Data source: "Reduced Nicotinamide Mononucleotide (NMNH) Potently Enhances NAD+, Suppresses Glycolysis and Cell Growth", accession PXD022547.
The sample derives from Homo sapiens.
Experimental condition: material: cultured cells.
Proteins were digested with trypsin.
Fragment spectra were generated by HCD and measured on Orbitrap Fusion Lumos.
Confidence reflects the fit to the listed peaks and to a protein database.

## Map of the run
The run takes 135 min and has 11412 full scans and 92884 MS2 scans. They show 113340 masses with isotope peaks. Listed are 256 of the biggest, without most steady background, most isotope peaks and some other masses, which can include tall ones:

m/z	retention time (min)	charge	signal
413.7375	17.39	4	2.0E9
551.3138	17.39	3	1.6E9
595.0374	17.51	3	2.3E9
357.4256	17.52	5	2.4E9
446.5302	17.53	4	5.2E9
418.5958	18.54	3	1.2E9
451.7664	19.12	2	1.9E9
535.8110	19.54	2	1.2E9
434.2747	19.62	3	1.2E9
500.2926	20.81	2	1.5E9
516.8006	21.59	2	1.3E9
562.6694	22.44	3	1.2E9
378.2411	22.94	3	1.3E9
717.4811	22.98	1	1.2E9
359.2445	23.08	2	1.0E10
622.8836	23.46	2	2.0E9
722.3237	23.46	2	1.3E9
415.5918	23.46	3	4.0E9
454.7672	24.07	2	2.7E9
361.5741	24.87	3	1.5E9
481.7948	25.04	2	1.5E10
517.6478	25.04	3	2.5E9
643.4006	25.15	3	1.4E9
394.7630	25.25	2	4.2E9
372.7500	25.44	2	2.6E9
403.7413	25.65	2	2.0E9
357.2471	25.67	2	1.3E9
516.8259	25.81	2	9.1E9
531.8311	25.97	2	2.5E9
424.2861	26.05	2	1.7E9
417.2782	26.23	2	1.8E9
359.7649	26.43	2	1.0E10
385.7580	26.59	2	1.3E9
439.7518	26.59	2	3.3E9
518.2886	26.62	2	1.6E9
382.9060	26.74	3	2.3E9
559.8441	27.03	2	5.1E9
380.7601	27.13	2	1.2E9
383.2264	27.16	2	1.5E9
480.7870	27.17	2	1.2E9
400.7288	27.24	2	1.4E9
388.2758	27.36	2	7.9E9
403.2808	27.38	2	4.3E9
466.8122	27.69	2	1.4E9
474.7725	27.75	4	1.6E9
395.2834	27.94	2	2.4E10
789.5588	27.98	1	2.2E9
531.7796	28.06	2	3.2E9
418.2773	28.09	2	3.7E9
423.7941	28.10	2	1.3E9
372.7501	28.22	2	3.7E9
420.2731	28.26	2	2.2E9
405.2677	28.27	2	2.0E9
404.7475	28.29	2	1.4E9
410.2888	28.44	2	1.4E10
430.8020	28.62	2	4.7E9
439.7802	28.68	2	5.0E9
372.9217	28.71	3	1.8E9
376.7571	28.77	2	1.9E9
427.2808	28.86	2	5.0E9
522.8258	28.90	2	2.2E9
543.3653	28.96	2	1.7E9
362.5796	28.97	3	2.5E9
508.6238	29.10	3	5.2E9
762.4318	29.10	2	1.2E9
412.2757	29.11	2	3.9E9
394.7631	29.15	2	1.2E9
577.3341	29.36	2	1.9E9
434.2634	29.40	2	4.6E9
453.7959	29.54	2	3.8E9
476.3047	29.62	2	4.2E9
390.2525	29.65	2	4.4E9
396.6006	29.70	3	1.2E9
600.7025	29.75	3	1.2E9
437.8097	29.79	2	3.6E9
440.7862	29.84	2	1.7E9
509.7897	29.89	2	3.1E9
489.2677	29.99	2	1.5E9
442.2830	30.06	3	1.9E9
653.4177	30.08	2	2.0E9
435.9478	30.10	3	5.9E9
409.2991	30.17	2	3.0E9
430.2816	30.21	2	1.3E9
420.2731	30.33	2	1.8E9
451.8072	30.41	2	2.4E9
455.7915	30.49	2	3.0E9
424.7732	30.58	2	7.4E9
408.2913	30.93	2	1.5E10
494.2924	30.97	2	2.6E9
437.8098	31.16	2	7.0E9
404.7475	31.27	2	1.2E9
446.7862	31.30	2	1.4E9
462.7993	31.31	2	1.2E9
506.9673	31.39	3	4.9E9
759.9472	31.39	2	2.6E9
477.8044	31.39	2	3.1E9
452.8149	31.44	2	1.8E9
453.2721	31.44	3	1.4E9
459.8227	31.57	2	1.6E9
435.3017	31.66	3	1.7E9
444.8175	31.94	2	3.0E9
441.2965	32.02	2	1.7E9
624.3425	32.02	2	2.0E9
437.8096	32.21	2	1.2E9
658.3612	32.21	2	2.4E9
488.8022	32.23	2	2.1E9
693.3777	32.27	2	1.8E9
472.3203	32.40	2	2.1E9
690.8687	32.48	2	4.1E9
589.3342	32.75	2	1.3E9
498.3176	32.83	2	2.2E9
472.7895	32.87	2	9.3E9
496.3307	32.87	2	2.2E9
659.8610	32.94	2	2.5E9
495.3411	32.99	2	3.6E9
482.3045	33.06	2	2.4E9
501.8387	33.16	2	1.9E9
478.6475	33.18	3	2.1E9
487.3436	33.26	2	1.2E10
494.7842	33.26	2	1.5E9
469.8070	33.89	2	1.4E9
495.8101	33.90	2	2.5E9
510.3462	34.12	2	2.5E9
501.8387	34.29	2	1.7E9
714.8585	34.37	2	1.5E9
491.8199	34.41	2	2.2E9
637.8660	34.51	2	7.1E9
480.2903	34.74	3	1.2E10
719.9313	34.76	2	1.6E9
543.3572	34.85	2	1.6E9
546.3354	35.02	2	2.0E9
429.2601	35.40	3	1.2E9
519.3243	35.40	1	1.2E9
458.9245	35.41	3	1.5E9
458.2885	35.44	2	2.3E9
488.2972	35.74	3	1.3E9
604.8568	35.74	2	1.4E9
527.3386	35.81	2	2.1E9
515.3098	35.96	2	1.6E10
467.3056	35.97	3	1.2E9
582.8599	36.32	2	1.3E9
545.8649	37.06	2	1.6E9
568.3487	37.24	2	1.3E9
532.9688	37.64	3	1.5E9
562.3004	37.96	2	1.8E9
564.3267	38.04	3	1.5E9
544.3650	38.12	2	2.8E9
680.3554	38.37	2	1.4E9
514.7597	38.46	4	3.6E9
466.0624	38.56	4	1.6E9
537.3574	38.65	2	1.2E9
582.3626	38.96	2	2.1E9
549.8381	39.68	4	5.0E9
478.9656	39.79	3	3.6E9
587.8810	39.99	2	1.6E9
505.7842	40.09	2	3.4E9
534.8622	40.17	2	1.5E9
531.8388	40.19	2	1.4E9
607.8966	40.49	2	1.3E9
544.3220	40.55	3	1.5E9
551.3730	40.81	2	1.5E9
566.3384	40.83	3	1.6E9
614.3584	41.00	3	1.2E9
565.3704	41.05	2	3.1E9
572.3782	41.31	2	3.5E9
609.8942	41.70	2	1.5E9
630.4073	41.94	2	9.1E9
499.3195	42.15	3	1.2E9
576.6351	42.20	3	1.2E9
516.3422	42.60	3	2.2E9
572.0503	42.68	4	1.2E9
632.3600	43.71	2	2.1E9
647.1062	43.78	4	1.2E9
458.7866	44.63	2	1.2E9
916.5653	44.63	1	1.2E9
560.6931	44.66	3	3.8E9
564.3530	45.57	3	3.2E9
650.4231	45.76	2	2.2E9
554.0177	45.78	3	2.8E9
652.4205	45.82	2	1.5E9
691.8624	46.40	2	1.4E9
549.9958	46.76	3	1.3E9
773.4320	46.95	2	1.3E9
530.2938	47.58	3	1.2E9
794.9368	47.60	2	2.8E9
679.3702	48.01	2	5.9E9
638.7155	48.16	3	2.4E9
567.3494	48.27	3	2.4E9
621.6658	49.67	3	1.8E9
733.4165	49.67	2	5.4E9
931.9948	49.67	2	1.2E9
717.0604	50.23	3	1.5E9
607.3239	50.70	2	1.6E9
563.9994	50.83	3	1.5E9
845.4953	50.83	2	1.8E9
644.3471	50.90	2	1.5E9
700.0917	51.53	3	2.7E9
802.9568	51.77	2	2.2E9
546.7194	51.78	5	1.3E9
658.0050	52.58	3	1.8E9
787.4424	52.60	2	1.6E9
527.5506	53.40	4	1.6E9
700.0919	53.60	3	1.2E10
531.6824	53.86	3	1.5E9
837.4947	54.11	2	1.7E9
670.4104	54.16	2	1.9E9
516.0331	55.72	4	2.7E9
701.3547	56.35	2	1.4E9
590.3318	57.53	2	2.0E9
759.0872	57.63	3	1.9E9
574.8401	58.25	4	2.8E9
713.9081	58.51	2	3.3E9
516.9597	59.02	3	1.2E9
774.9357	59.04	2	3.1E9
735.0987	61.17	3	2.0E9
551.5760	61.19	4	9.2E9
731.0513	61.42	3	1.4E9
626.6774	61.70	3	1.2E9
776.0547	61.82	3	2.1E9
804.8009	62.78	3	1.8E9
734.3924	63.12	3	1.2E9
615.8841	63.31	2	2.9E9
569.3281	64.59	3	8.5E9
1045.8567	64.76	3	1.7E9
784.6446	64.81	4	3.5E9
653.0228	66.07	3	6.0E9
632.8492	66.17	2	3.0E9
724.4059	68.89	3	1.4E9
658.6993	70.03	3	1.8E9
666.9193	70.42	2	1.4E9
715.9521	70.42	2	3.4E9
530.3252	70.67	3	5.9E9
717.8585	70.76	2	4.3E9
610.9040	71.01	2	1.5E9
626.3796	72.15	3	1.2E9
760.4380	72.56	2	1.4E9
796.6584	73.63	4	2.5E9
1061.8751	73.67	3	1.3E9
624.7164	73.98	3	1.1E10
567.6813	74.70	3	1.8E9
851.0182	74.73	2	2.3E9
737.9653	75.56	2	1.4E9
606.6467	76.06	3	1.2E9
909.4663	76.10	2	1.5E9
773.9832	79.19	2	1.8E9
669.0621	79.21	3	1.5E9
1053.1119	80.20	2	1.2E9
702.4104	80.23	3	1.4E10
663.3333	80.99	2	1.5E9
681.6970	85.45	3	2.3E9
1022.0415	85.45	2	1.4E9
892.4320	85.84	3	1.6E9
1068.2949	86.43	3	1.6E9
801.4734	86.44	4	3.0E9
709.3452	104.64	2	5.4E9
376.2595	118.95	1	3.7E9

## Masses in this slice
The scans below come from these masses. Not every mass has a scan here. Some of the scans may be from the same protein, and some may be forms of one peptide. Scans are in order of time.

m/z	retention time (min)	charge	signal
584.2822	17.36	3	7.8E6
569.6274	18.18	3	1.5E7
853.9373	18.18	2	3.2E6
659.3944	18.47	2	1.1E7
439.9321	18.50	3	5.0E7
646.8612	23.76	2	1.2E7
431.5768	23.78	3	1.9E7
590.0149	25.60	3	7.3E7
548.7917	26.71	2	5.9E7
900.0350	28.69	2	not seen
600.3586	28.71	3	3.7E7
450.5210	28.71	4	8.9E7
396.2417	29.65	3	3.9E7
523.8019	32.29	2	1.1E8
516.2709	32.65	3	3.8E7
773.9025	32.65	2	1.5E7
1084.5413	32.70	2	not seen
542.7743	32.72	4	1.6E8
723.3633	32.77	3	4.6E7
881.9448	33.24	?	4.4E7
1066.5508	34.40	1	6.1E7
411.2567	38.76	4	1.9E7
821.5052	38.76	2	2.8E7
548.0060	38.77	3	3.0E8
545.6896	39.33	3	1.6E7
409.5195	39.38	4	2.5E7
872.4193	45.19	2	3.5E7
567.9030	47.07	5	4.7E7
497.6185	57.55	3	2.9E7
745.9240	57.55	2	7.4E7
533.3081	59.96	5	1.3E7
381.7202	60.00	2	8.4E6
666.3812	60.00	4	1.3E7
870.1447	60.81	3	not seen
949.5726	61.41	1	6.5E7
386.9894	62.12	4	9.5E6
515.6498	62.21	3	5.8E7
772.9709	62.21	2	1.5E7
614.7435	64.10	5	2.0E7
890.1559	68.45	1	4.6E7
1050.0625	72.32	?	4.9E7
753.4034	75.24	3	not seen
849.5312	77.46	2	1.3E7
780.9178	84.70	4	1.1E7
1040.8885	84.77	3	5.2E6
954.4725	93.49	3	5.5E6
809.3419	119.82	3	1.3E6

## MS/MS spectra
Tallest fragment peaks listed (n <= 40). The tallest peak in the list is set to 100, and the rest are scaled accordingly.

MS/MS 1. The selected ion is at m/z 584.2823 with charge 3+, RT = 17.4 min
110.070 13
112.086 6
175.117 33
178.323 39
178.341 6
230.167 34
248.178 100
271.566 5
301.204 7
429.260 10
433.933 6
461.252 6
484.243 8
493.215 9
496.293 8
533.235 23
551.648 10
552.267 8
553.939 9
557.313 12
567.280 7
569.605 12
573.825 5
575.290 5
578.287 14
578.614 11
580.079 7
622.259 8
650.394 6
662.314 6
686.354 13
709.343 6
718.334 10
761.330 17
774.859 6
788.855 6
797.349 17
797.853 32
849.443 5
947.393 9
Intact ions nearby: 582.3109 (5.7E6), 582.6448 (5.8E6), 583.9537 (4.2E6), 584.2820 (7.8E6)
Rank 1: [+229.1629]-AQQETGEREASC[+57.0215]R
Assignment confidence: 0.95
Annotation:
y1 175.117
y4 493.215
y5 622.259
y9^2 533.235
b1 301.204
b2 429.260
b3 557.313
b4 686.354
b12^2 788.855
y6-NH3 761.330
y8-NH3 947.393
Imm-R-NH3 112.086
cleaved tag 230.167

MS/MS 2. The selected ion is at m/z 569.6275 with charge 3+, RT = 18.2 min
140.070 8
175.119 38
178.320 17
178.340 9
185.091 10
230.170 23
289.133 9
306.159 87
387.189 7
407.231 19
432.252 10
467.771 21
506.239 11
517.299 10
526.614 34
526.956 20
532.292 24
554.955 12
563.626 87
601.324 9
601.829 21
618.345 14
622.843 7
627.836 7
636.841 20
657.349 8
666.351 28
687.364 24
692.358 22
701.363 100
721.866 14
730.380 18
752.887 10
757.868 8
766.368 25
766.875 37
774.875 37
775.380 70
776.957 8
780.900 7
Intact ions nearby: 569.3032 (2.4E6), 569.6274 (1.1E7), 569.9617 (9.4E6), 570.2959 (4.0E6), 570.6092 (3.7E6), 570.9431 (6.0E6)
Rank 1: ETQEREAK[+229.1629]AEMR
Assignment confidence: 0.99
Annotation:
y1 175.119
y2 306.159
y4 506.239
y5^2 432.252
y6^2 467.771
y7^2 532.292
y11^3 526.614
b8^2 601.324
b9^2 636.841
b10^2 701.363
b11^2 766.875
y2-NH3 289.133
y8-NH3^2 601.829
y9-NH3^2 666.351
y10-NH3^2 730.380
y11-NH3^2 780.900
b9-H2O^2 627.836
b10-H2O^2 692.358
p-H2O^3 563.626
cleaved tag 230.170

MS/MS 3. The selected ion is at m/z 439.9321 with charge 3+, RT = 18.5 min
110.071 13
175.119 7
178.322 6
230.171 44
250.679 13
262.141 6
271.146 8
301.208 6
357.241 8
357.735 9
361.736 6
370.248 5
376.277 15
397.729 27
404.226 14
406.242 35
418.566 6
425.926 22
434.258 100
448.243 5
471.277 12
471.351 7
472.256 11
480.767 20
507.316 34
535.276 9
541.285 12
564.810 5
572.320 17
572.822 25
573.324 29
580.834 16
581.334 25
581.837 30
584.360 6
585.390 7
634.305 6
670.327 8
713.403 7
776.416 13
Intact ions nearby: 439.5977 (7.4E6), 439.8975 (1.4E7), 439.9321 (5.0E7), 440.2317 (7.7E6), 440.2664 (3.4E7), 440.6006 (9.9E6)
Rank 1: [+229.1629]-RRPGDMK[+229.1629]
Assignment confidence: 0.98
Annotation:
y1 376.277
y2 507.316
y5 776.416
b5^2 406.242
b5-NH3^2 397.729
p-NH3^3 434.258
cleaved tag 230.171

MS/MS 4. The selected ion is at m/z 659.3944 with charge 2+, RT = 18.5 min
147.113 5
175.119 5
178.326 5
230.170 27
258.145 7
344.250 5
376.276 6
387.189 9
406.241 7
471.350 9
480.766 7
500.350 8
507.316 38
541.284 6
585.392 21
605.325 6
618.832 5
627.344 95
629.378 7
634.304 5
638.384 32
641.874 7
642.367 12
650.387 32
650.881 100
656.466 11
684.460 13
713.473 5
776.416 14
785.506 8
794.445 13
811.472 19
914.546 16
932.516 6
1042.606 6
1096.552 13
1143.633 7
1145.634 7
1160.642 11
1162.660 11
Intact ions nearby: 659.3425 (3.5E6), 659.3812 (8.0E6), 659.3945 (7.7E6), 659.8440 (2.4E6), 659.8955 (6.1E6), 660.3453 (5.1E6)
The same neutral mass as scan 3, at another charge and at about the same time. Shared peaks include scan 3's b5^2, y1, y2 and y5.
Rank 1: [+229.1629]-RRPGDMK[+229.1629]
Assignment confidence: 0.99
Annotation:
y1 376.276
y2 507.316
y5 776.416
y6 932.516
b5 811.472
b5^2 406.241
b5-NH3 794.445
p-H2O^2 650.387
p-NH3^2 650.881
cleaved tag 230.170

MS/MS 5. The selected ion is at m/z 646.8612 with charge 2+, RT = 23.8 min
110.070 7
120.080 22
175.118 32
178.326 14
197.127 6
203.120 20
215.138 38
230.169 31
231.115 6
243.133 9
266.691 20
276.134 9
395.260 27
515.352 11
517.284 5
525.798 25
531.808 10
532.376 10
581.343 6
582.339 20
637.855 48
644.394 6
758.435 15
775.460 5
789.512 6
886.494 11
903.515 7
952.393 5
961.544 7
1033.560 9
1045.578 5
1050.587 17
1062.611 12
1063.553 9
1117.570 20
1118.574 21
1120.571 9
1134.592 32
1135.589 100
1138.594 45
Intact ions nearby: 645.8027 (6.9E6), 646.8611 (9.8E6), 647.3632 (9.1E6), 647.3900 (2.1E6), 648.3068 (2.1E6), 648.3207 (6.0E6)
Rank 1: EIFQNEK[+229.1629]R
Assignment confidence: 0.99
Annotation:
y1 175.118
y2 532.376
y4 775.460
y5 903.515
y6 1050.587
y6^2 525.798
y7^2 582.339
b2 243.133
y2-NH3 515.352
y3-NH3 644.394
y4-NH3 758.435
y5-NH3 886.494
y6-NH3 1033.560
y6-NH3^2 517.284
a2 215.138
p-H2O^2 637.855
internal-FQ 276.134
Imm-F 120.080
cleaved tag 230.169

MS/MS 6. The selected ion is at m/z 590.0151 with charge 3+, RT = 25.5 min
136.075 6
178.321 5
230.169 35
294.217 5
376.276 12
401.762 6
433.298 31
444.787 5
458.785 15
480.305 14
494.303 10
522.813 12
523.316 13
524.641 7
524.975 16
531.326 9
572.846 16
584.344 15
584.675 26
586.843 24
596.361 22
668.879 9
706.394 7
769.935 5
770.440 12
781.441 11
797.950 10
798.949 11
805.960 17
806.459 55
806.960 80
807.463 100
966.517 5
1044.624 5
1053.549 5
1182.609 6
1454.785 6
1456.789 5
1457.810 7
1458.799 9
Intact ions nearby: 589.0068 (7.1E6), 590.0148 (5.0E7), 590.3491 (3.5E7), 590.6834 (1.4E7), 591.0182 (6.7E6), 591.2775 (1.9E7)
Rank 1: [+229.1629]-K[+229.1629]QSGGAGQYGK[+229.1629]
Assignment confidence: 0.99
Annotation:
y1 376.276
y2 433.298
y3 596.361
y5 781.441
y8 966.517
y9 1053.549
b1^2 294.217
b3^2 401.762
b5^2 458.785
b6^2 494.303
b7 1044.624
b7^2 522.813
b8^2 586.843
p-NH3^3 584.344
Imm-Y 136.075
cleaved tag 230.169
b7^2 13C 523.316
p-NH3^3 13C 584.675

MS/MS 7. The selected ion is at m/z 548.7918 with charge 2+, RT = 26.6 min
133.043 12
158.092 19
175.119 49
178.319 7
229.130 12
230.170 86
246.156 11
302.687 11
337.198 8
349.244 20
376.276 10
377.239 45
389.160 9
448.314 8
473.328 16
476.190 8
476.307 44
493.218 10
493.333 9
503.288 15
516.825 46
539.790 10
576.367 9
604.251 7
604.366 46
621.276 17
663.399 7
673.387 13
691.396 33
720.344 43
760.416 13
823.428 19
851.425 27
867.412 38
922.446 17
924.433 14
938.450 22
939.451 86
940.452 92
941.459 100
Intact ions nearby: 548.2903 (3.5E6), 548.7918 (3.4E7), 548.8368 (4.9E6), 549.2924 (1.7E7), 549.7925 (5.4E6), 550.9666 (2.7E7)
Rank 1: [+229.1629]-FVQSC[+57.0215]AR
Assignment confidence: 0.99
Annotation:
y1 175.119
y2 246.156
y4 493.218
y5 621.276
y6 720.344
b1 377.239
b2 476.307
b3 604.366
b4 691.396
b5 851.425
y1-NH3 158.092
y2-NH3 229.130
y3-NH3 389.160
y4-NH3 476.190
y5-NH3 604.251
b4-H2O 673.387
a1 349.244
a2 448.314
a3 576.367
a4 663.399
a5 823.428
p-H2O^2 539.790
Imm-C(cam) 133.043
cleaved tag 230.170

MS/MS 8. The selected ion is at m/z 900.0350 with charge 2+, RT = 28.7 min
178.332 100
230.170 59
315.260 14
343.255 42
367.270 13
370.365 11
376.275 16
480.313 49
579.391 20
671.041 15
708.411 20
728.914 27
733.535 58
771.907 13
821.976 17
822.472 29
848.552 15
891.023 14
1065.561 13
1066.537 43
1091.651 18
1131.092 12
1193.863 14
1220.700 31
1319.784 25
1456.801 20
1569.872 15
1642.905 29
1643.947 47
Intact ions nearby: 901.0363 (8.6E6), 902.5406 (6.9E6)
Rank 1: [+229.1629]-LHVENEDK[+229.1629]K[+229.1629]
Assignment confidence: 0.99
Annotation:
y1 376.275
y2 733.535
y3 848.552
y5 1091.651
y6 1220.700
y8 1456.801
y8^2 728.914
b1 343.255
b2 480.313
b3 579.391
b4 708.411
b5 822.472
b7 1066.537
a1 315.260
p-H2O^2 891.023
cleaved tag 230.170

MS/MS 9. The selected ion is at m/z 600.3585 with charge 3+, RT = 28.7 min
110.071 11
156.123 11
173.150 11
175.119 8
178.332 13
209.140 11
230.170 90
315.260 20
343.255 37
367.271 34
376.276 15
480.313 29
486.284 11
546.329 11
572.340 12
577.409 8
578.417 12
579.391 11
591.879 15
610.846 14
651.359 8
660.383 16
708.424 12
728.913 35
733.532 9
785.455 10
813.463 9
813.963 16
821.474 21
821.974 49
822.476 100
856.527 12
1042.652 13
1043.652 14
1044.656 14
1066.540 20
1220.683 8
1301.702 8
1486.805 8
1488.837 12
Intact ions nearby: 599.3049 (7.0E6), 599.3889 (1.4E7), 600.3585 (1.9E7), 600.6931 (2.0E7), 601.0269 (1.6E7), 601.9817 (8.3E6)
The same neutral mass as scan 8, in a different charge state and at about the same time. Recurring here: scan 8's b2, b4, b5, b7, y1, y2, y6 and y8^2.
Rank 1: [+229.1629]-LHVENEDK[+229.1629]K[+229.1629]
Assignment confidence: 0.99
Annotation:
y1 376.276
y2 733.532
y2^2 367.271
y5^2 546.329
y6 1220.683
y6^2 610.846
y7^2 660.383
y8^2 728.913
b1 343.255
b2 480.313
b4 708.424
b5 822.476
b7 1066.540
a1 315.260
Imm-H 110.071
cleaved tag 230.170

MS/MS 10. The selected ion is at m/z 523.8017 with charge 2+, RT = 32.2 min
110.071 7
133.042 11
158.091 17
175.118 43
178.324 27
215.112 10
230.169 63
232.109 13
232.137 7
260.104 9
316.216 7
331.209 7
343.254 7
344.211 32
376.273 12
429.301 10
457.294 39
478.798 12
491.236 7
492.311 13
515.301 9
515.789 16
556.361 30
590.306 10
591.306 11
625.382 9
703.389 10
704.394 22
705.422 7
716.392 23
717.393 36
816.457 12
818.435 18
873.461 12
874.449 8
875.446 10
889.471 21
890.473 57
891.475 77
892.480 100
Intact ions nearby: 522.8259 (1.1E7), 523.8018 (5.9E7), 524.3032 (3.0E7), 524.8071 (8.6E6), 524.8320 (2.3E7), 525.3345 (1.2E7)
Rank 1: [+229.1629]-NIVC[+57.0215]VGR
Assignment confidence: 0.99
Annotation:
y1 175.118
y2 232.137
y3 331.209
y4 491.236
y5 590.306
y6 703.389
b1 344.211
b2 457.294
b3 556.361
b4 716.392
y1-NH3 158.091
y2-NH3 215.112
a1 316.216
a2 429.301
Imm-C(cam) 133.042
cleaved tag 230.169

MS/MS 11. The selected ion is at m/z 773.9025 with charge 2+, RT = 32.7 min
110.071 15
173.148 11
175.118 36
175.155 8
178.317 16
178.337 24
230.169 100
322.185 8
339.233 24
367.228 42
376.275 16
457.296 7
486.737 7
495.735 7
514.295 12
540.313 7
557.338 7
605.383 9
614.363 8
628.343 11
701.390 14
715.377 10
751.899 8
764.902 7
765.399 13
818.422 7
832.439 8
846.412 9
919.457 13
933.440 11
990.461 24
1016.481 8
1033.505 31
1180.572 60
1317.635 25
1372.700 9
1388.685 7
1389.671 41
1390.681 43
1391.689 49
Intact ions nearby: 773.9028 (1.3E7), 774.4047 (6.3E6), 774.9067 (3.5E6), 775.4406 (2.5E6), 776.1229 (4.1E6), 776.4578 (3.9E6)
Rank 1: [+229.1629]-HFNSMSGPATLR
Assignment confidence: 0.99
Annotation:
y1 175.118
y5 557.338
y6 614.363
y7 701.390
y8 832.439
y9 919.457
y10 1033.505
y11 1180.572
b1 367.228
b2 514.295
b3 628.343
b4 715.377
b5 846.412
b6 933.440
b7 990.461
b7^2 495.735
y5-NH3 540.313
y10-NH3 1016.481
a1 339.233
p-H2O^2 764.902
Imm-H 110.071
cleaved tag 230.169

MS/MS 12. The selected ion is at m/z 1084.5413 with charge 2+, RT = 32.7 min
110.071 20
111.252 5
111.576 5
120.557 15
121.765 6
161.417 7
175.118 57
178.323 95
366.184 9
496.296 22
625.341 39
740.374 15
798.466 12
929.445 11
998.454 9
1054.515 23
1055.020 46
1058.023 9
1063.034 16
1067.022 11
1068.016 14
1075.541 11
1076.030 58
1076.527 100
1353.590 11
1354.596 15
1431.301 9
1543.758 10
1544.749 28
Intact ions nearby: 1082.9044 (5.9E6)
Rank 1: [+229.1629]-ATSLGRPEEEEDELAHR
Assignment confidence: 0.90
Annotation:
y1 175.118
y4 496.296
y5 625.341
y6 740.374
y8 998.454
y11 1353.590
b12 1543.758
y3-NH3 366.184
b6-NH3 798.466
p-H2O^2 1075.541
p-NH3^2 1076.030
Imm-H 110.071
p-NH3^2 13C 1076.527
y11 13C 1354.596

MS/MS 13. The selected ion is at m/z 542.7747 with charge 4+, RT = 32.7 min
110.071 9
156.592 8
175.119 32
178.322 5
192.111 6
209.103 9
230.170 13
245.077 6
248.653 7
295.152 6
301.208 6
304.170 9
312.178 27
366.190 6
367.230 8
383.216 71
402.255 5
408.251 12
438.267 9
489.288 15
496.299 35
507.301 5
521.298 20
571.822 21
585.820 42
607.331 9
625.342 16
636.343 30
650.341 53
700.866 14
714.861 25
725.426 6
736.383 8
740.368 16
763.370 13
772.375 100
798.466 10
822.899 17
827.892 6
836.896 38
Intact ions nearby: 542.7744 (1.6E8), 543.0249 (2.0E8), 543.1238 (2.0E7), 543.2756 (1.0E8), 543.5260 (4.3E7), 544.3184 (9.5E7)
Same neutral mass as scan 12, in a different charge state and at about the same time. Shared peaks include scan 12's y1, y4, y5 and y6.
Rank 1: [+229.1629]-ATSLGRPEEEEDELAHR
Assignment confidence: 0.99
Annotation:
y1 175.119
y2 312.178
y2^2 156.592
y3 383.216
y3^2 192.111
y4 496.299
y4^2 248.653
y5 625.342
y6 740.368
b1 301.208
b2 402.255
b3 489.288
b6^2 408.251
b8^2 521.298
b9^2 585.820
b10^2 650.341
b11^2 714.861
b12^2 772.375
b13^2 836.896
y2-NH3 295.152
y3-NH3 366.190
y5-H2O 607.331
y5-H2O^2 304.170
b6-NH3 798.466
b12-H2O^2 763.370
b13-H2O^2 827.892
internal-AH 209.103
internal-ED 245.077
Imm-H 110.071
cleaved tag 230.170

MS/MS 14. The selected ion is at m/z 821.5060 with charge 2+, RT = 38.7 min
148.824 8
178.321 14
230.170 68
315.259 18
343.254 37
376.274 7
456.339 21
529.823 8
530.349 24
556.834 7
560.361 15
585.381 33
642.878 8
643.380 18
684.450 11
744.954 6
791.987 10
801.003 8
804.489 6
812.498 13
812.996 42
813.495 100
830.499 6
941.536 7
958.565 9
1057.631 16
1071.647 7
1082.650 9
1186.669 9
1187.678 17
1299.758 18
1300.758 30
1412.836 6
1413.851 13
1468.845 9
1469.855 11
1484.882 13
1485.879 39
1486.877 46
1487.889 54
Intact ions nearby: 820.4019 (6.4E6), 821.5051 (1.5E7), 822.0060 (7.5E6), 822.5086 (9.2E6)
Rank 1: [+229.1629]-LLEVQGSRPGK[+229.1629]
Assignment confidence: 0.99
Annotation:
y1 376.274
y3 530.349
y6 830.499
y7 958.565
y8 1057.631
y9 1186.669
y10 1299.758
b1 343.254
b2 456.339
b3 585.381
b4 684.450
b8^2 556.834
y7-NH3 941.536
a1 315.259
p-NH3^2 812.996
cleaved tag 230.170

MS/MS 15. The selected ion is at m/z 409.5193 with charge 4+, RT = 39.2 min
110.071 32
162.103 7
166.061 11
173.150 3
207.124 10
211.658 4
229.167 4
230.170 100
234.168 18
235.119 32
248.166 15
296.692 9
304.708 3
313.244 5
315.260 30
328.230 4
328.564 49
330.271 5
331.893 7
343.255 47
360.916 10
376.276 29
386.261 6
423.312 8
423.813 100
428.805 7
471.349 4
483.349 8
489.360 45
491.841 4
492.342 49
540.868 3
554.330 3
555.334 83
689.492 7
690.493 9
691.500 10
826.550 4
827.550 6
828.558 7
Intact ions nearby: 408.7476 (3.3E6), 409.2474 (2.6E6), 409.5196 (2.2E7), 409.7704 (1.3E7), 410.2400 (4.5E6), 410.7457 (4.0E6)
Rank 1: [+229.1629]-IPDPHK[+229.1629]LK[+229.1629]
Assignment confidence: 0.99
Annotation:
y1 376.276
y2 489.360
y3^2 423.813
y4^2 492.342
y4^3 328.564
y5^2 540.868
y5^3 360.916
b1 343.255
b3 555.334
y2-H2O 471.349
a1 315.260
internal-PH-CO 207.124
internal-PH 235.119
Imm-H 110.071
cleaved tag 230.170

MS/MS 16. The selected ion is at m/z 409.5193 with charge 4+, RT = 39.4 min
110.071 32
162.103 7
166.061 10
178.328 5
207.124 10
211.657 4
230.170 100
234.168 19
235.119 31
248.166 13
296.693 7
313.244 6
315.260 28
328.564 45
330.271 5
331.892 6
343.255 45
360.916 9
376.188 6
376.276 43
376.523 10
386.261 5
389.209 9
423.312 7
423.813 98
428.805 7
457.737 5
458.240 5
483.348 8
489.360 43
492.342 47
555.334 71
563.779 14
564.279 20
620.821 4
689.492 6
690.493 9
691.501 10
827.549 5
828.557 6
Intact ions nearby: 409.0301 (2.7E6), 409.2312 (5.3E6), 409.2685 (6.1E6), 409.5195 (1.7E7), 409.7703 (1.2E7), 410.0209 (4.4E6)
Same precursor as scan 15 and at about the same time. Recurring here: scan 15's b1, b3, y1, y2, y3^2, y4^2, y4^3 and y5^3.
Rank 1: [+229.1629]-IPDPHK[+229.1629]LK[+229.1629]
Assignment confidence: 0.99
Annotation:
y1 376.276
y2 489.360
y3^2 423.813
y4^2 492.342
y4^3 328.564
y5^3 360.916
b1 343.255
b3 555.334
a1 315.260
internal-PH-CO 207.124
internal-PH 235.119
Imm-H 110.071
cleaved tag 230.170

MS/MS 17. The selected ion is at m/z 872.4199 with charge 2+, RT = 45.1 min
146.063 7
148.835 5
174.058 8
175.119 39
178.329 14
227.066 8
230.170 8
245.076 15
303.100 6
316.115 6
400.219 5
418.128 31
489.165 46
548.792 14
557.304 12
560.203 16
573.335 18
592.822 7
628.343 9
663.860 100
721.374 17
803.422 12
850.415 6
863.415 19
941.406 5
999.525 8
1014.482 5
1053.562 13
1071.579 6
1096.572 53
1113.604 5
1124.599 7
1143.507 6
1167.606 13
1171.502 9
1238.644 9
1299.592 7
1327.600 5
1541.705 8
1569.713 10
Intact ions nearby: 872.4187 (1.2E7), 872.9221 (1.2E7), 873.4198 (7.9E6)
Rank 1: [+42.0106]-MEDAAAPGRTEGVLER
Assignment confidence: 0.99
Annotation:
y1 175.119
y5 573.335
y7 803.422
y10 1113.604
y10^2 557.304
y11^2 592.822
y12^2 628.343
y13^2 663.860
y14^2 721.374
b1 174.058
b2 303.100
b3 418.128
b4 489.165
b5 560.203
b9 941.406
b11 1171.502
b13 1327.600
b15 1569.713
y3-NH3 400.219
y9-NH3 999.525
y10-NH3 1096.572
y10-NH3^2 548.792
y11-NH3 1167.606
y12-NH3 1238.644
a1 146.063
a11 1143.507
a13 1299.592
p-H2O^2 863.415
internal-ED-H2O 227.066
internal-ED 245.076
internal-EDA 316.115

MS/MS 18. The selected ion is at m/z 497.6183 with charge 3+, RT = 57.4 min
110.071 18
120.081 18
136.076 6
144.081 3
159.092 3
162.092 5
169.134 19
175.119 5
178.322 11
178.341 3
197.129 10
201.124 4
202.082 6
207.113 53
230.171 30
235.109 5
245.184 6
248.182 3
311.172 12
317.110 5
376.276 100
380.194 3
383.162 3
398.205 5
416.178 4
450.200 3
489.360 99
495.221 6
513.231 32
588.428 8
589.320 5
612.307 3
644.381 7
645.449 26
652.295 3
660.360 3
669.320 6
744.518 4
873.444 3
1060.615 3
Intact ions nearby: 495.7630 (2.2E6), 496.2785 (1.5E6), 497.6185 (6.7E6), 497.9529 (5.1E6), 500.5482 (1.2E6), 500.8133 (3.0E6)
Rank 1: SFPVNSDVGVLK[+229.1629]
Assignment confidence: 0.99
Annotation:
y1 376.276
y2 489.360
y2^2 245.184
y3 588.428
y4 645.449
y5 744.518
y8 1060.615
b2 235.109
a2 207.113
internal-PV-CO 169.134
internal-PV 197.129
internal-NS 202.082
internal-PVN 311.172
internal-NSD 317.110
internal-PVNS 398.205
internal-VNSD 416.178
internal-PVNSD 513.231
Imm-F 120.081
cleaved tag 230.171

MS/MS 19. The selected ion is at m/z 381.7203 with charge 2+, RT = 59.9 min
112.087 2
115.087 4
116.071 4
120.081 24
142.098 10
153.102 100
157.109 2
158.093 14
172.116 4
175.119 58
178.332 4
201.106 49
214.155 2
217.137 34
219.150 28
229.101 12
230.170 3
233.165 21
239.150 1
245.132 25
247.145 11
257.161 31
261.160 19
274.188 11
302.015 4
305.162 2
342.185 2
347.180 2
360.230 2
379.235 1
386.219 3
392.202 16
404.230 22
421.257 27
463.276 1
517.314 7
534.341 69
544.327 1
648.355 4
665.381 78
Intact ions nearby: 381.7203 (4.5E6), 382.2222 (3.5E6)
Rank 1: no peptide assigned

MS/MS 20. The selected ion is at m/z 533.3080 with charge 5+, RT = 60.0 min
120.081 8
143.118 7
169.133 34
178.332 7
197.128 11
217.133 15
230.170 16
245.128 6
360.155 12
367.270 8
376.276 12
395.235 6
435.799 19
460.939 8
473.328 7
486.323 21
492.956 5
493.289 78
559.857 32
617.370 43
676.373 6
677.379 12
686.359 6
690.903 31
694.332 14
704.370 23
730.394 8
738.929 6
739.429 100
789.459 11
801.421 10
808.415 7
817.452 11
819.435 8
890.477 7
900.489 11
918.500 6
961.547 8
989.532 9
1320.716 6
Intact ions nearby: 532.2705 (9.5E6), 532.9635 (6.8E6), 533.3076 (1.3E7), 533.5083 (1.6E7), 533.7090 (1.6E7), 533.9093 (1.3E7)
Rank 1: VAFRETITAPVPFDFTHK[+229.1629]K[+229.1629]
Assignment confidence: 0.99
Annotation:
y1 376.276
y2^2 367.270
y3^2 435.799
y4^2 486.323
y5^2 559.857
y6^2 617.370
y7^2 690.903
y7^3 460.939
y8^2 739.429
y8^3 493.289
b6 704.370
b7 817.452
b8 918.500
b9 989.532
b6-H2O 686.359
b8-H2O 900.489
a2 143.118
a6 676.373
a7 789.459
a9 961.547
internal-PV-CO 169.133
internal-PV 197.128
internal-PF-CO 217.133
internal-PF 245.128
internal-PFD 360.155
Imm-F 120.081
cleaved tag 230.170

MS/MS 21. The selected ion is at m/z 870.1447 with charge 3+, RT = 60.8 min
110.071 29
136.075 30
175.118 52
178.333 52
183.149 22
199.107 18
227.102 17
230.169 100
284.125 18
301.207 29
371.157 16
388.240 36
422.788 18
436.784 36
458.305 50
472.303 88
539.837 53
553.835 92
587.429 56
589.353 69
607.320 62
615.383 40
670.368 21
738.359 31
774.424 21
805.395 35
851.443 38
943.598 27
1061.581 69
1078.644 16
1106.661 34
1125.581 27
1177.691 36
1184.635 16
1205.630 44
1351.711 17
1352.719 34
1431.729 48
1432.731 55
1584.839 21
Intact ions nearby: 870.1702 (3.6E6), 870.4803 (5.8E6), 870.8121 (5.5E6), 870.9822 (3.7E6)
Rank 1: [+229.1629]-K[+229.1629]PSTAYAPEGSPILMPAYTR
Assignment confidence: 0.99
Annotation:
y1 175.118
y5 607.320
y6 738.359
y7 851.443
y9 1061.581
y11 1205.630
y13 1431.729
b1 587.429
b4^2 436.784
b5 943.598
b5^2 472.303
b6 1106.661
b6^2 553.835
b7 1177.691
b7^2 589.353
b11^2 774.424
internal-PE-CO 199.107
internal-PE 227.102
internal-PEG 284.125
internal-PEGS 371.157
Imm-Y 136.075
cleaved tag 230.169
y13 13C 1432.731

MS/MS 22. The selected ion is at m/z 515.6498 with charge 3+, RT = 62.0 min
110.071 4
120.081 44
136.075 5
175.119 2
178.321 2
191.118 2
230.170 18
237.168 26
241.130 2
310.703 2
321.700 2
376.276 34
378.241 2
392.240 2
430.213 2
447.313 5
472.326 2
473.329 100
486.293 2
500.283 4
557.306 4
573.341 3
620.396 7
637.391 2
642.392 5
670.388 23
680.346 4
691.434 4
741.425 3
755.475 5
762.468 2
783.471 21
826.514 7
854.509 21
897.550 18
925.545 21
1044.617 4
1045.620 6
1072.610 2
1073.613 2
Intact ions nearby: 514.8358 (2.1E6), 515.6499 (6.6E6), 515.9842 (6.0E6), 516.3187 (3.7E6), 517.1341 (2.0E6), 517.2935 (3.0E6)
Rank 1: TRIEGLLAAFPK[+229.1629]
Assignment confidence: 0.99
Annotation:
y1 376.276
y2 473.329
y2^2 237.168
y3 620.396
y3^2 310.703
y4 691.434
y5 762.468
b4 500.283
b5 557.306
b6 670.388
b7 783.471
b7^2 392.240
b8 854.509
b9 925.545
b10 1072.610
b2-NH3 241.130
a6 642.392
a7 755.475
a8 826.514
a9 897.550
a10 1044.617
Imm-F 120.081
cleaved tag 230.170
b10 13C 1073.613

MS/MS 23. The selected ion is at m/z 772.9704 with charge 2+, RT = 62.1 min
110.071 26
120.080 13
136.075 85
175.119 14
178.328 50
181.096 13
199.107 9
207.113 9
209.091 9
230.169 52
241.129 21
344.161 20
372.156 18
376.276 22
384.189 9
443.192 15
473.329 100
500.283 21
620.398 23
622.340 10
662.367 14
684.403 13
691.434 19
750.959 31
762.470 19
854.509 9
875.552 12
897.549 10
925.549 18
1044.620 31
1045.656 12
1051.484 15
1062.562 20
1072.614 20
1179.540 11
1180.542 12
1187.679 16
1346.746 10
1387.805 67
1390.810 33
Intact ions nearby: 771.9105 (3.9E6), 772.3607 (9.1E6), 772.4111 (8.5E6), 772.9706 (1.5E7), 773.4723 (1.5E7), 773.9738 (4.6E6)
The same neutral mass as scan 22, at another charge and at about the same time. Recurring here: scan 22's b8, b9, b10, y1, y2, y3, y4 and y5.
Rank 1: TRIEGLLAAFPK[+229.1629]
Assignment confidence: 0.99
Annotation:
y1 376.276
y2 473.329
y3 620.398
y4 691.434
y5 762.470
y6 875.552
y8 1045.656
b4 500.283
b8 854.509
b9 925.549
b10 1072.614
b2-NH3 241.129
a9 897.549
a10 1044.620
Imm-F 120.080
cleaved tag 230.169

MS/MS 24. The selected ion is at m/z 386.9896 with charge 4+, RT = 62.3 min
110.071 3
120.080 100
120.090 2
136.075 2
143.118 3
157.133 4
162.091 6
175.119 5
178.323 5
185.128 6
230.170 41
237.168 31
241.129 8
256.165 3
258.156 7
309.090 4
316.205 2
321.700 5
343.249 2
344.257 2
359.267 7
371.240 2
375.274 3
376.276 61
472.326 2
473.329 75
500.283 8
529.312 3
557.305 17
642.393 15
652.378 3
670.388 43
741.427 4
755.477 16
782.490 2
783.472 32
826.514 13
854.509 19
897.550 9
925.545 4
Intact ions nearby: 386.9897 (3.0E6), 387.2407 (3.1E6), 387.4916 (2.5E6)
The same neutral mass as scan 22, in a different charge state and at about the same time. Recurring here: scan 22's b5, b6, b7, b8, b9, y1, y2 and y2^2.
Rank 1: TRIEGLLAAFPK[+229.1629]
Assignment confidence: 0.99
Annotation:
y1 376.276
y2 473.329
y2^2 237.168
b2 258.156
b3 371.240
b4 500.283
b5 557.305
b6 670.388
b7 783.472
b8 854.509
b9 925.545
b2-NH3 241.129
b6-H2O 652.378
a3 343.249
a5 529.312
a6 642.393
a7 755.477
a8 826.514
a9 897.550
internal-LA-CO 157.133
internal-LA 185.128
internal-LAA 256.165
Imm-F 120.080
cleaved tag 230.170

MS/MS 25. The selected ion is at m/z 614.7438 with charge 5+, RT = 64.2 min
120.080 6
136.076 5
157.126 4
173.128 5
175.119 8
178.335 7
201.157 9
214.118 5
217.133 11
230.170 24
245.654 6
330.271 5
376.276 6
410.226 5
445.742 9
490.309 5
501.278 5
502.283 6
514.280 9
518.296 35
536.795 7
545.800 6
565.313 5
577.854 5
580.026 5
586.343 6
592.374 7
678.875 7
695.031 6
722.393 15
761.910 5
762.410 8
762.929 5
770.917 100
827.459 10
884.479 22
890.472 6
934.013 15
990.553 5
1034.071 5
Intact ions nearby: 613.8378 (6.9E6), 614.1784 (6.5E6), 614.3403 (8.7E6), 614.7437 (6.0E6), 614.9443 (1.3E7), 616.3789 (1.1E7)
Rank 1: K[+229.1629]C[+57.0215]PFGALSIVNLPSNLEK[+229.1629]ETTHR
Assignment confidence: 0.98
Annotation:
y1 175.119
y4 514.280
y7^2 565.313
y9^2 678.875
y10^2 722.393
y11^2 770.917
y12^2 827.459
y13^2 884.479
y14^2 934.013
y15^2 990.553
y16^2 1034.071
b2 518.296
b4 762.410
b5^2 410.226
b6 890.472
b6^2 445.742
b7^2 502.283
b8^2 545.800
y11-H2O^2 761.910
b8-H2O^2 536.795
a1 330.271
internal-VN 214.118
Imm-F 120.080
cleaved tag 230.170

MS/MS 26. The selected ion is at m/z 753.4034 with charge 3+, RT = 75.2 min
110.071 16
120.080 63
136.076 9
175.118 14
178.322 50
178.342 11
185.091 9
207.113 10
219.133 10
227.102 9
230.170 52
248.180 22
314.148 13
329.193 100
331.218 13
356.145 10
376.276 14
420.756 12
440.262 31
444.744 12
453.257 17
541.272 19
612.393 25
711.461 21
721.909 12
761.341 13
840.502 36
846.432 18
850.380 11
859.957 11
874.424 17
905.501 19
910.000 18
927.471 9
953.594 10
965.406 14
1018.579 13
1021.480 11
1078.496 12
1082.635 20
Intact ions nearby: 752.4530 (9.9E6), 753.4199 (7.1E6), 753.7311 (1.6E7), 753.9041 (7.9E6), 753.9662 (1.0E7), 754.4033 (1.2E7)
Rank 1: unidentified
Part of the spectrum fits: [+229.1629]-TPLAVELEVLDGHDPDPGR (3+), giving y1 175.118, y3 329.193, y5 541.272, b4 612.393, b5 711.461, b6 840.502, y8 850.380, y9 965.406, y10 1078.496, b8 1082.635

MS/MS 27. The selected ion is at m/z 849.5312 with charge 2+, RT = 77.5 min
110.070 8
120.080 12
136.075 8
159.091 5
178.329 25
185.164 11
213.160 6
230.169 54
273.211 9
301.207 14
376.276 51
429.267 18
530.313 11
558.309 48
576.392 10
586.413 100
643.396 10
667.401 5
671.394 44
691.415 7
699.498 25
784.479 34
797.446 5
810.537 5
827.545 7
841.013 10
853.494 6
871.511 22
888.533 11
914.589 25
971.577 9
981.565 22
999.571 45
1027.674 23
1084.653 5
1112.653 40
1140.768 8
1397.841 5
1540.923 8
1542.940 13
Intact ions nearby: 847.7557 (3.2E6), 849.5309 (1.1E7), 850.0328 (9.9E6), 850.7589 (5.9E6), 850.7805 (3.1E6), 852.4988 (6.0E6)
Rank 1: [+229.1629]-AQEILSQLPIK[+229.1629]
Assignment confidence: 0.99
Annotation:
y1 376.276
y3 586.413
y4 699.498
y6 914.589
y7 1027.674
b1 301.207
b2 429.267
b3 558.309
b4 671.394
b5 784.479
b6 871.511
b7 999.571
b8 1112.653
y5-NH3 810.537
b6-H2O 853.494
b7-H2O 981.565
a1 273.211
a3 530.313
a4 643.396
a7 971.577
a8 1084.653
p-NH3^2 841.013
cleaved tag 230.169

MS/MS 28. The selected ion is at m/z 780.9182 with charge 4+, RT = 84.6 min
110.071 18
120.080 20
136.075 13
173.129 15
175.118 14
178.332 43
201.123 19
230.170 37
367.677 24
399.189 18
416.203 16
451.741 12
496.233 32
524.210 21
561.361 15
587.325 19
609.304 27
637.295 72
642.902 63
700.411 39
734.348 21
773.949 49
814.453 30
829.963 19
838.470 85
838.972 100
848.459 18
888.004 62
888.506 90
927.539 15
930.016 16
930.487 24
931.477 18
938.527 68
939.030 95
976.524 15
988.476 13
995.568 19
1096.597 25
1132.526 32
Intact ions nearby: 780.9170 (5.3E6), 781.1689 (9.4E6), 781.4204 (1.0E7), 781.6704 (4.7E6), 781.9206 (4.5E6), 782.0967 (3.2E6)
Rank 1: GEEAHLPPVSDLTVEFDK[+229.1629]LNLQNIGR
Assignment confidence: 0.99
Annotation:
y1 175.118
y5 587.325
y6 700.411
y7 814.453
y8 927.539
y9^2 642.902
y11^2 773.949
y12^2 838.470
y13^2 888.004
y14^2 938.527
b5 524.210
b6 637.295
b7 734.348
b7^2 367.677
b8^2 416.203
b11 1132.526
y12-NH3^2 829.963
y14-NH3^2 930.016
internal-TV-CO 173.129
internal-TV 201.123
internal-PVSD 399.189
Imm-H 110.071
Imm-F 120.080
cleaved tag 230.170
y12^2 13C 838.972
y13^2 13C 888.506
y14^2 13C 939.030

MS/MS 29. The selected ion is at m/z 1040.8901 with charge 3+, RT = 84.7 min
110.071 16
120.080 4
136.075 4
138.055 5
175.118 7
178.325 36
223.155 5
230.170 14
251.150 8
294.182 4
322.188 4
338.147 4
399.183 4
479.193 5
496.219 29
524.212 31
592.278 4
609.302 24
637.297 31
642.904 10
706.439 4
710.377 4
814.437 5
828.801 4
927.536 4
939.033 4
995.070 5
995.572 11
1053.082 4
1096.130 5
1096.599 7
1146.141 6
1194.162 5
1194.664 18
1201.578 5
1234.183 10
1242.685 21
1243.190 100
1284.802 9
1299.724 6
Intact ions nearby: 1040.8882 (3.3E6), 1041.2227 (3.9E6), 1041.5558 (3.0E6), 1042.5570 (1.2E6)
The same neutral mass as scan 28, in a different charge state and at about the same time. Shared peaks include that scan's b5, b6, y1, y8 and y9^2.
Rank 1: GEEAHLPPVSDLTVEFDK[+229.1629]LNLQNIGR
Assignment confidence: 0.90
Annotation:
y1 175.118
y8 927.536
y9 1284.802
y9^2 642.904
y15^2 995.070
y19^2 1194.162
y20^2 1242.685
b5 524.212
b6 637.297
y20-NH3^2 1234.183
a5 496.219
a6 609.302
internal-PPV 294.182
internal-AHL 322.188
internal-EAH 338.147
Imm-H 110.071
Imm-F 120.080
cleaved tag 230.170
y15^2 13C 995.572

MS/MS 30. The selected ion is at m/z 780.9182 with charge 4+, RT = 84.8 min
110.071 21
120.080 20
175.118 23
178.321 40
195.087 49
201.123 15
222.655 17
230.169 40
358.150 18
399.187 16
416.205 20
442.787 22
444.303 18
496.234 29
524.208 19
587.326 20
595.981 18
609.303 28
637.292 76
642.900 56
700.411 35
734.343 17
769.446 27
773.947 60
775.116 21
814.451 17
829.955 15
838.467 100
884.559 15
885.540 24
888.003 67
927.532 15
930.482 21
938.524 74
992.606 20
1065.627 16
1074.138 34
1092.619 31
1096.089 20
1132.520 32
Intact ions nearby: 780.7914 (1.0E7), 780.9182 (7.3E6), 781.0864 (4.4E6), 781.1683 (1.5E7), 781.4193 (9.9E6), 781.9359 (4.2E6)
Same precursor as scan 28 and at about the same time. Shared peaks include that scan's y6, y7, y8, y9^2, y11^2, y12^2, y13^2 and y14^2.
Rank 1: GEEAHLPPVSDLTVEFDK[+229.1629]LNLQNIGR
Assignment confidence: 0.99
Annotation:
y1 175.118
y5 587.326
y6 700.411
y7 814.451
y8 927.532
y9^2 642.900
y11^2 773.947
y12^2 838.467
y13^2 888.003
y14^2 938.524
y17^2 1096.089
b5 524.208
b6 637.292
b7 734.343
b8^2 416.205
b11 1132.520
y12-NH3^2 829.955
internal-TV 201.123
internal-PVSD 399.187
Imm-H 110.071
Imm-F 120.080
cleaved tag 230.169

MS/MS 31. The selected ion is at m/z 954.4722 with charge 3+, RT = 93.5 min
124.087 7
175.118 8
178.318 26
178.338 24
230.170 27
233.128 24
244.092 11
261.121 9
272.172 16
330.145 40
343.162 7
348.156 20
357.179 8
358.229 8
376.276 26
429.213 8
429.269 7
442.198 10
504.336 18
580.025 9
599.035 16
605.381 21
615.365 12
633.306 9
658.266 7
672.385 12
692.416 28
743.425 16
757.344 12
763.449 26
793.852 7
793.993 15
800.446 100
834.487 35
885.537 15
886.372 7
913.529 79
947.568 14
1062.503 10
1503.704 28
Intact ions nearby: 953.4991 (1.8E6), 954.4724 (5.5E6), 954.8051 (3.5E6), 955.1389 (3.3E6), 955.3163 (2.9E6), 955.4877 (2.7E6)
Rank 1: TDPSEQVEGNC[+57.0215]EIVNELIAASTQK[+229.1629]
Assignment confidence: 0.90
Annotation:
y1 376.276
y2 504.336
y3 605.381
y4 692.416
y5 763.449
y6 834.487
y7 947.568
b6 658.266
b7 757.344
b8 886.372
internal-VNE 343.162
internal-EQV 357.179
cleaved tag 230.170

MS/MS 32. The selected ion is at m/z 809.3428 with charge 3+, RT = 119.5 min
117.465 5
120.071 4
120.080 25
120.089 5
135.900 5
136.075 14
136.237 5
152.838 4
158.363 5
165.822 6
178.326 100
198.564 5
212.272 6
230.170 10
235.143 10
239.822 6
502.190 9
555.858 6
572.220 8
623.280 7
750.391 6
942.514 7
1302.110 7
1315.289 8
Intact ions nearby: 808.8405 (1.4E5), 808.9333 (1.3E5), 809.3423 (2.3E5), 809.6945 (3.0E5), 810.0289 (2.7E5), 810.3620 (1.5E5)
Rank 1: unknown

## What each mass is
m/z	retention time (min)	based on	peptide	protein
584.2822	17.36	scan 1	[+229.1629]-AQQETGEREASC[+57.0215]R	ANKLE2
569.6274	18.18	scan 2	ETQEREAK[+229.1629]AEMR	ARCN1
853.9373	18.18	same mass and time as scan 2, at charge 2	ETQEREAK[+229.1629]AEMR	ARCN1
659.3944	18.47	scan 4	[+229.1629]-RRPGDMK[+229.1629]	CPOX
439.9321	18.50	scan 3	[+229.1629]-RRPGDMK[+229.1629]	CPOX
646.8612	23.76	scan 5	EIFQNEK[+229.1629]R	NNT
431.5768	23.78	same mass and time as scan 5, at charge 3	EIFQNEK[+229.1629]R	NNT
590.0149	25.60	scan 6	[+229.1629]-K[+229.1629]QSGGAGQYGK[+229.1629]	GFM1
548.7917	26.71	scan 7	[+229.1629]-FVQSC[+57.0215]AR	CPOX
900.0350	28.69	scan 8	[+229.1629]-LHVENEDK[+229.1629]K[+229.1629]	ARCN1
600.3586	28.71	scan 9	[+229.1629]-LHVENEDK[+229.1629]K[+229.1629]	ARCN1
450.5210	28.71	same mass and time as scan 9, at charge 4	[+229.1629]-LHVENEDK[+229.1629]K[+229.1629]	ARCN1
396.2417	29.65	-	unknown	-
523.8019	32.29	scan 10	[+229.1629]-NIVC[+57.0215]VGR	FAHD1
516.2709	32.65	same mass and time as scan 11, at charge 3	[+229.1629]-HFNSMSGPATLR	ACOT9
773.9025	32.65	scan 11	[+229.1629]-HFNSMSGPATLR	ACOT9
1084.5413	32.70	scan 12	[+229.1629]-ATSLGRPEEEEDELAHR	CPOX
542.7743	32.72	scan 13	[+229.1629]-ATSLGRPEEEEDELAHR	CPOX
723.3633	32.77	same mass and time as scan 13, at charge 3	[+229.1629]-ATSLGRPEEEEDELAHR	CPOX
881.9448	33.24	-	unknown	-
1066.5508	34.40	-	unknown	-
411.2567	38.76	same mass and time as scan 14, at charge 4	[+229.1629]-LLEVQGSRPGK[+229.1629]	PPP1CA
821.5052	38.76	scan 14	[+229.1629]-LLEVQGSRPGK[+229.1629]	PPP1CA
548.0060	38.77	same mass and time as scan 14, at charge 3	[+229.1629]-LLEVQGSRPGK[+229.1629]	PPP1CA
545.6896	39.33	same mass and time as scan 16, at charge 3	[+229.1629]-IPDPHK[+229.1629]LK[+229.1629]	FAHD1
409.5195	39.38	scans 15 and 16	[+229.1629]-IPDPHK[+229.1629]LK[+229.1629]	FAHD1
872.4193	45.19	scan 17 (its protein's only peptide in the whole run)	[+42.0106]-MEDAAAPGRTEGVLER	C1orf50 (rests on one peptide)
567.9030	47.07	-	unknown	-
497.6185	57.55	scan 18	SFPVNSDVGVLK[+229.1629]	ARCN1
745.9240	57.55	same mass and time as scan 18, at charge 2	SFPVNSDVGVLK[+229.1629]	ARCN1
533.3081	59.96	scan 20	VAFRETITAPVPFDFTHK[+229.1629]K[+229.1629]	GFM1
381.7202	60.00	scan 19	unknown	-
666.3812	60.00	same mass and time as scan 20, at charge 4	VAFRETITAPVPFDFTHK[+229.1629]K[+229.1629]	GFM1
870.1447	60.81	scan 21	[+229.1629]-K[+229.1629]PSTAYAPEGSPILMPAYTR	FAHD1
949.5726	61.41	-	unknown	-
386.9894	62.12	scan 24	TRIEGLLAAFPK[+229.1629]	ARCN1
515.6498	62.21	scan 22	TRIEGLLAAFPK[+229.1629]	ARCN1
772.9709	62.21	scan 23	TRIEGLLAAFPK[+229.1629]	ARCN1
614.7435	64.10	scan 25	K[+229.1629]C[+57.0215]PFGALSIVNLPSNLEK[+229.1629]ETTHR	ABCE1
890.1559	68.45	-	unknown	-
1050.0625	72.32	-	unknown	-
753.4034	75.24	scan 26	unknown	-
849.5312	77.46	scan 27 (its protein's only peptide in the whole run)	[+229.1629]-AQEILSQLPIK[+229.1629]	GLRX (rests on one peptide)
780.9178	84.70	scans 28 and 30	GEEAHLPPVSDLTVEFDK[+229.1629]LNLQNIGR	ANKLE2
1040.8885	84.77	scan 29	GEEAHLPPVSDLTVEFDK[+229.1629]LNLQNIGR	ANKLE2
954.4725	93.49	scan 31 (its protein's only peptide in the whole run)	TDPSEQVEGNC[+57.0215]EIVNELIAASTQK[+229.1629]	SHCBP1 (rests on one peptide)
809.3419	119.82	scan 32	unknown	-

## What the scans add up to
- Scans 1, 28, 29 and 30: 2 peptides of Ankyrin repeat and LEM domain-containing protein 2 (ANKLE2, Q86XL3). These scans cover residues 612-624 and 721-746 of its 938 residues.
- Scans 2, 8, 9, 18, 22, 23 and 24: 4 peptides of Coatomer subunit delta (ARCN1, P48444). These scans cover residues 27-38, 149-160, 315-323 and 352-363 of its 511 residues.
- Scans 3, 4, 7, 12 and 13: 3 peptides of Oxygen-dependent coproporphyrinogen-III oxidase, mitochondrial (CPOX, P36551). These scans cover residues 110-126, 143-149 and 353-359 of its 454 residues.
- Scans 6 and 20: 2 peptides of Elongation factor G, mitochondrial (GFM1, Q96RP9). These scans cover residues 523-551 of its 751 residues.
- Scans 10, 15, 16 and 21: 3 peptides of Oxaloacetate tautomerase FAHD1, mitochondrial (FAHD1, Q6P587). These scans cover residues 16-22, 44-63 and 137-144 of its 221 residues.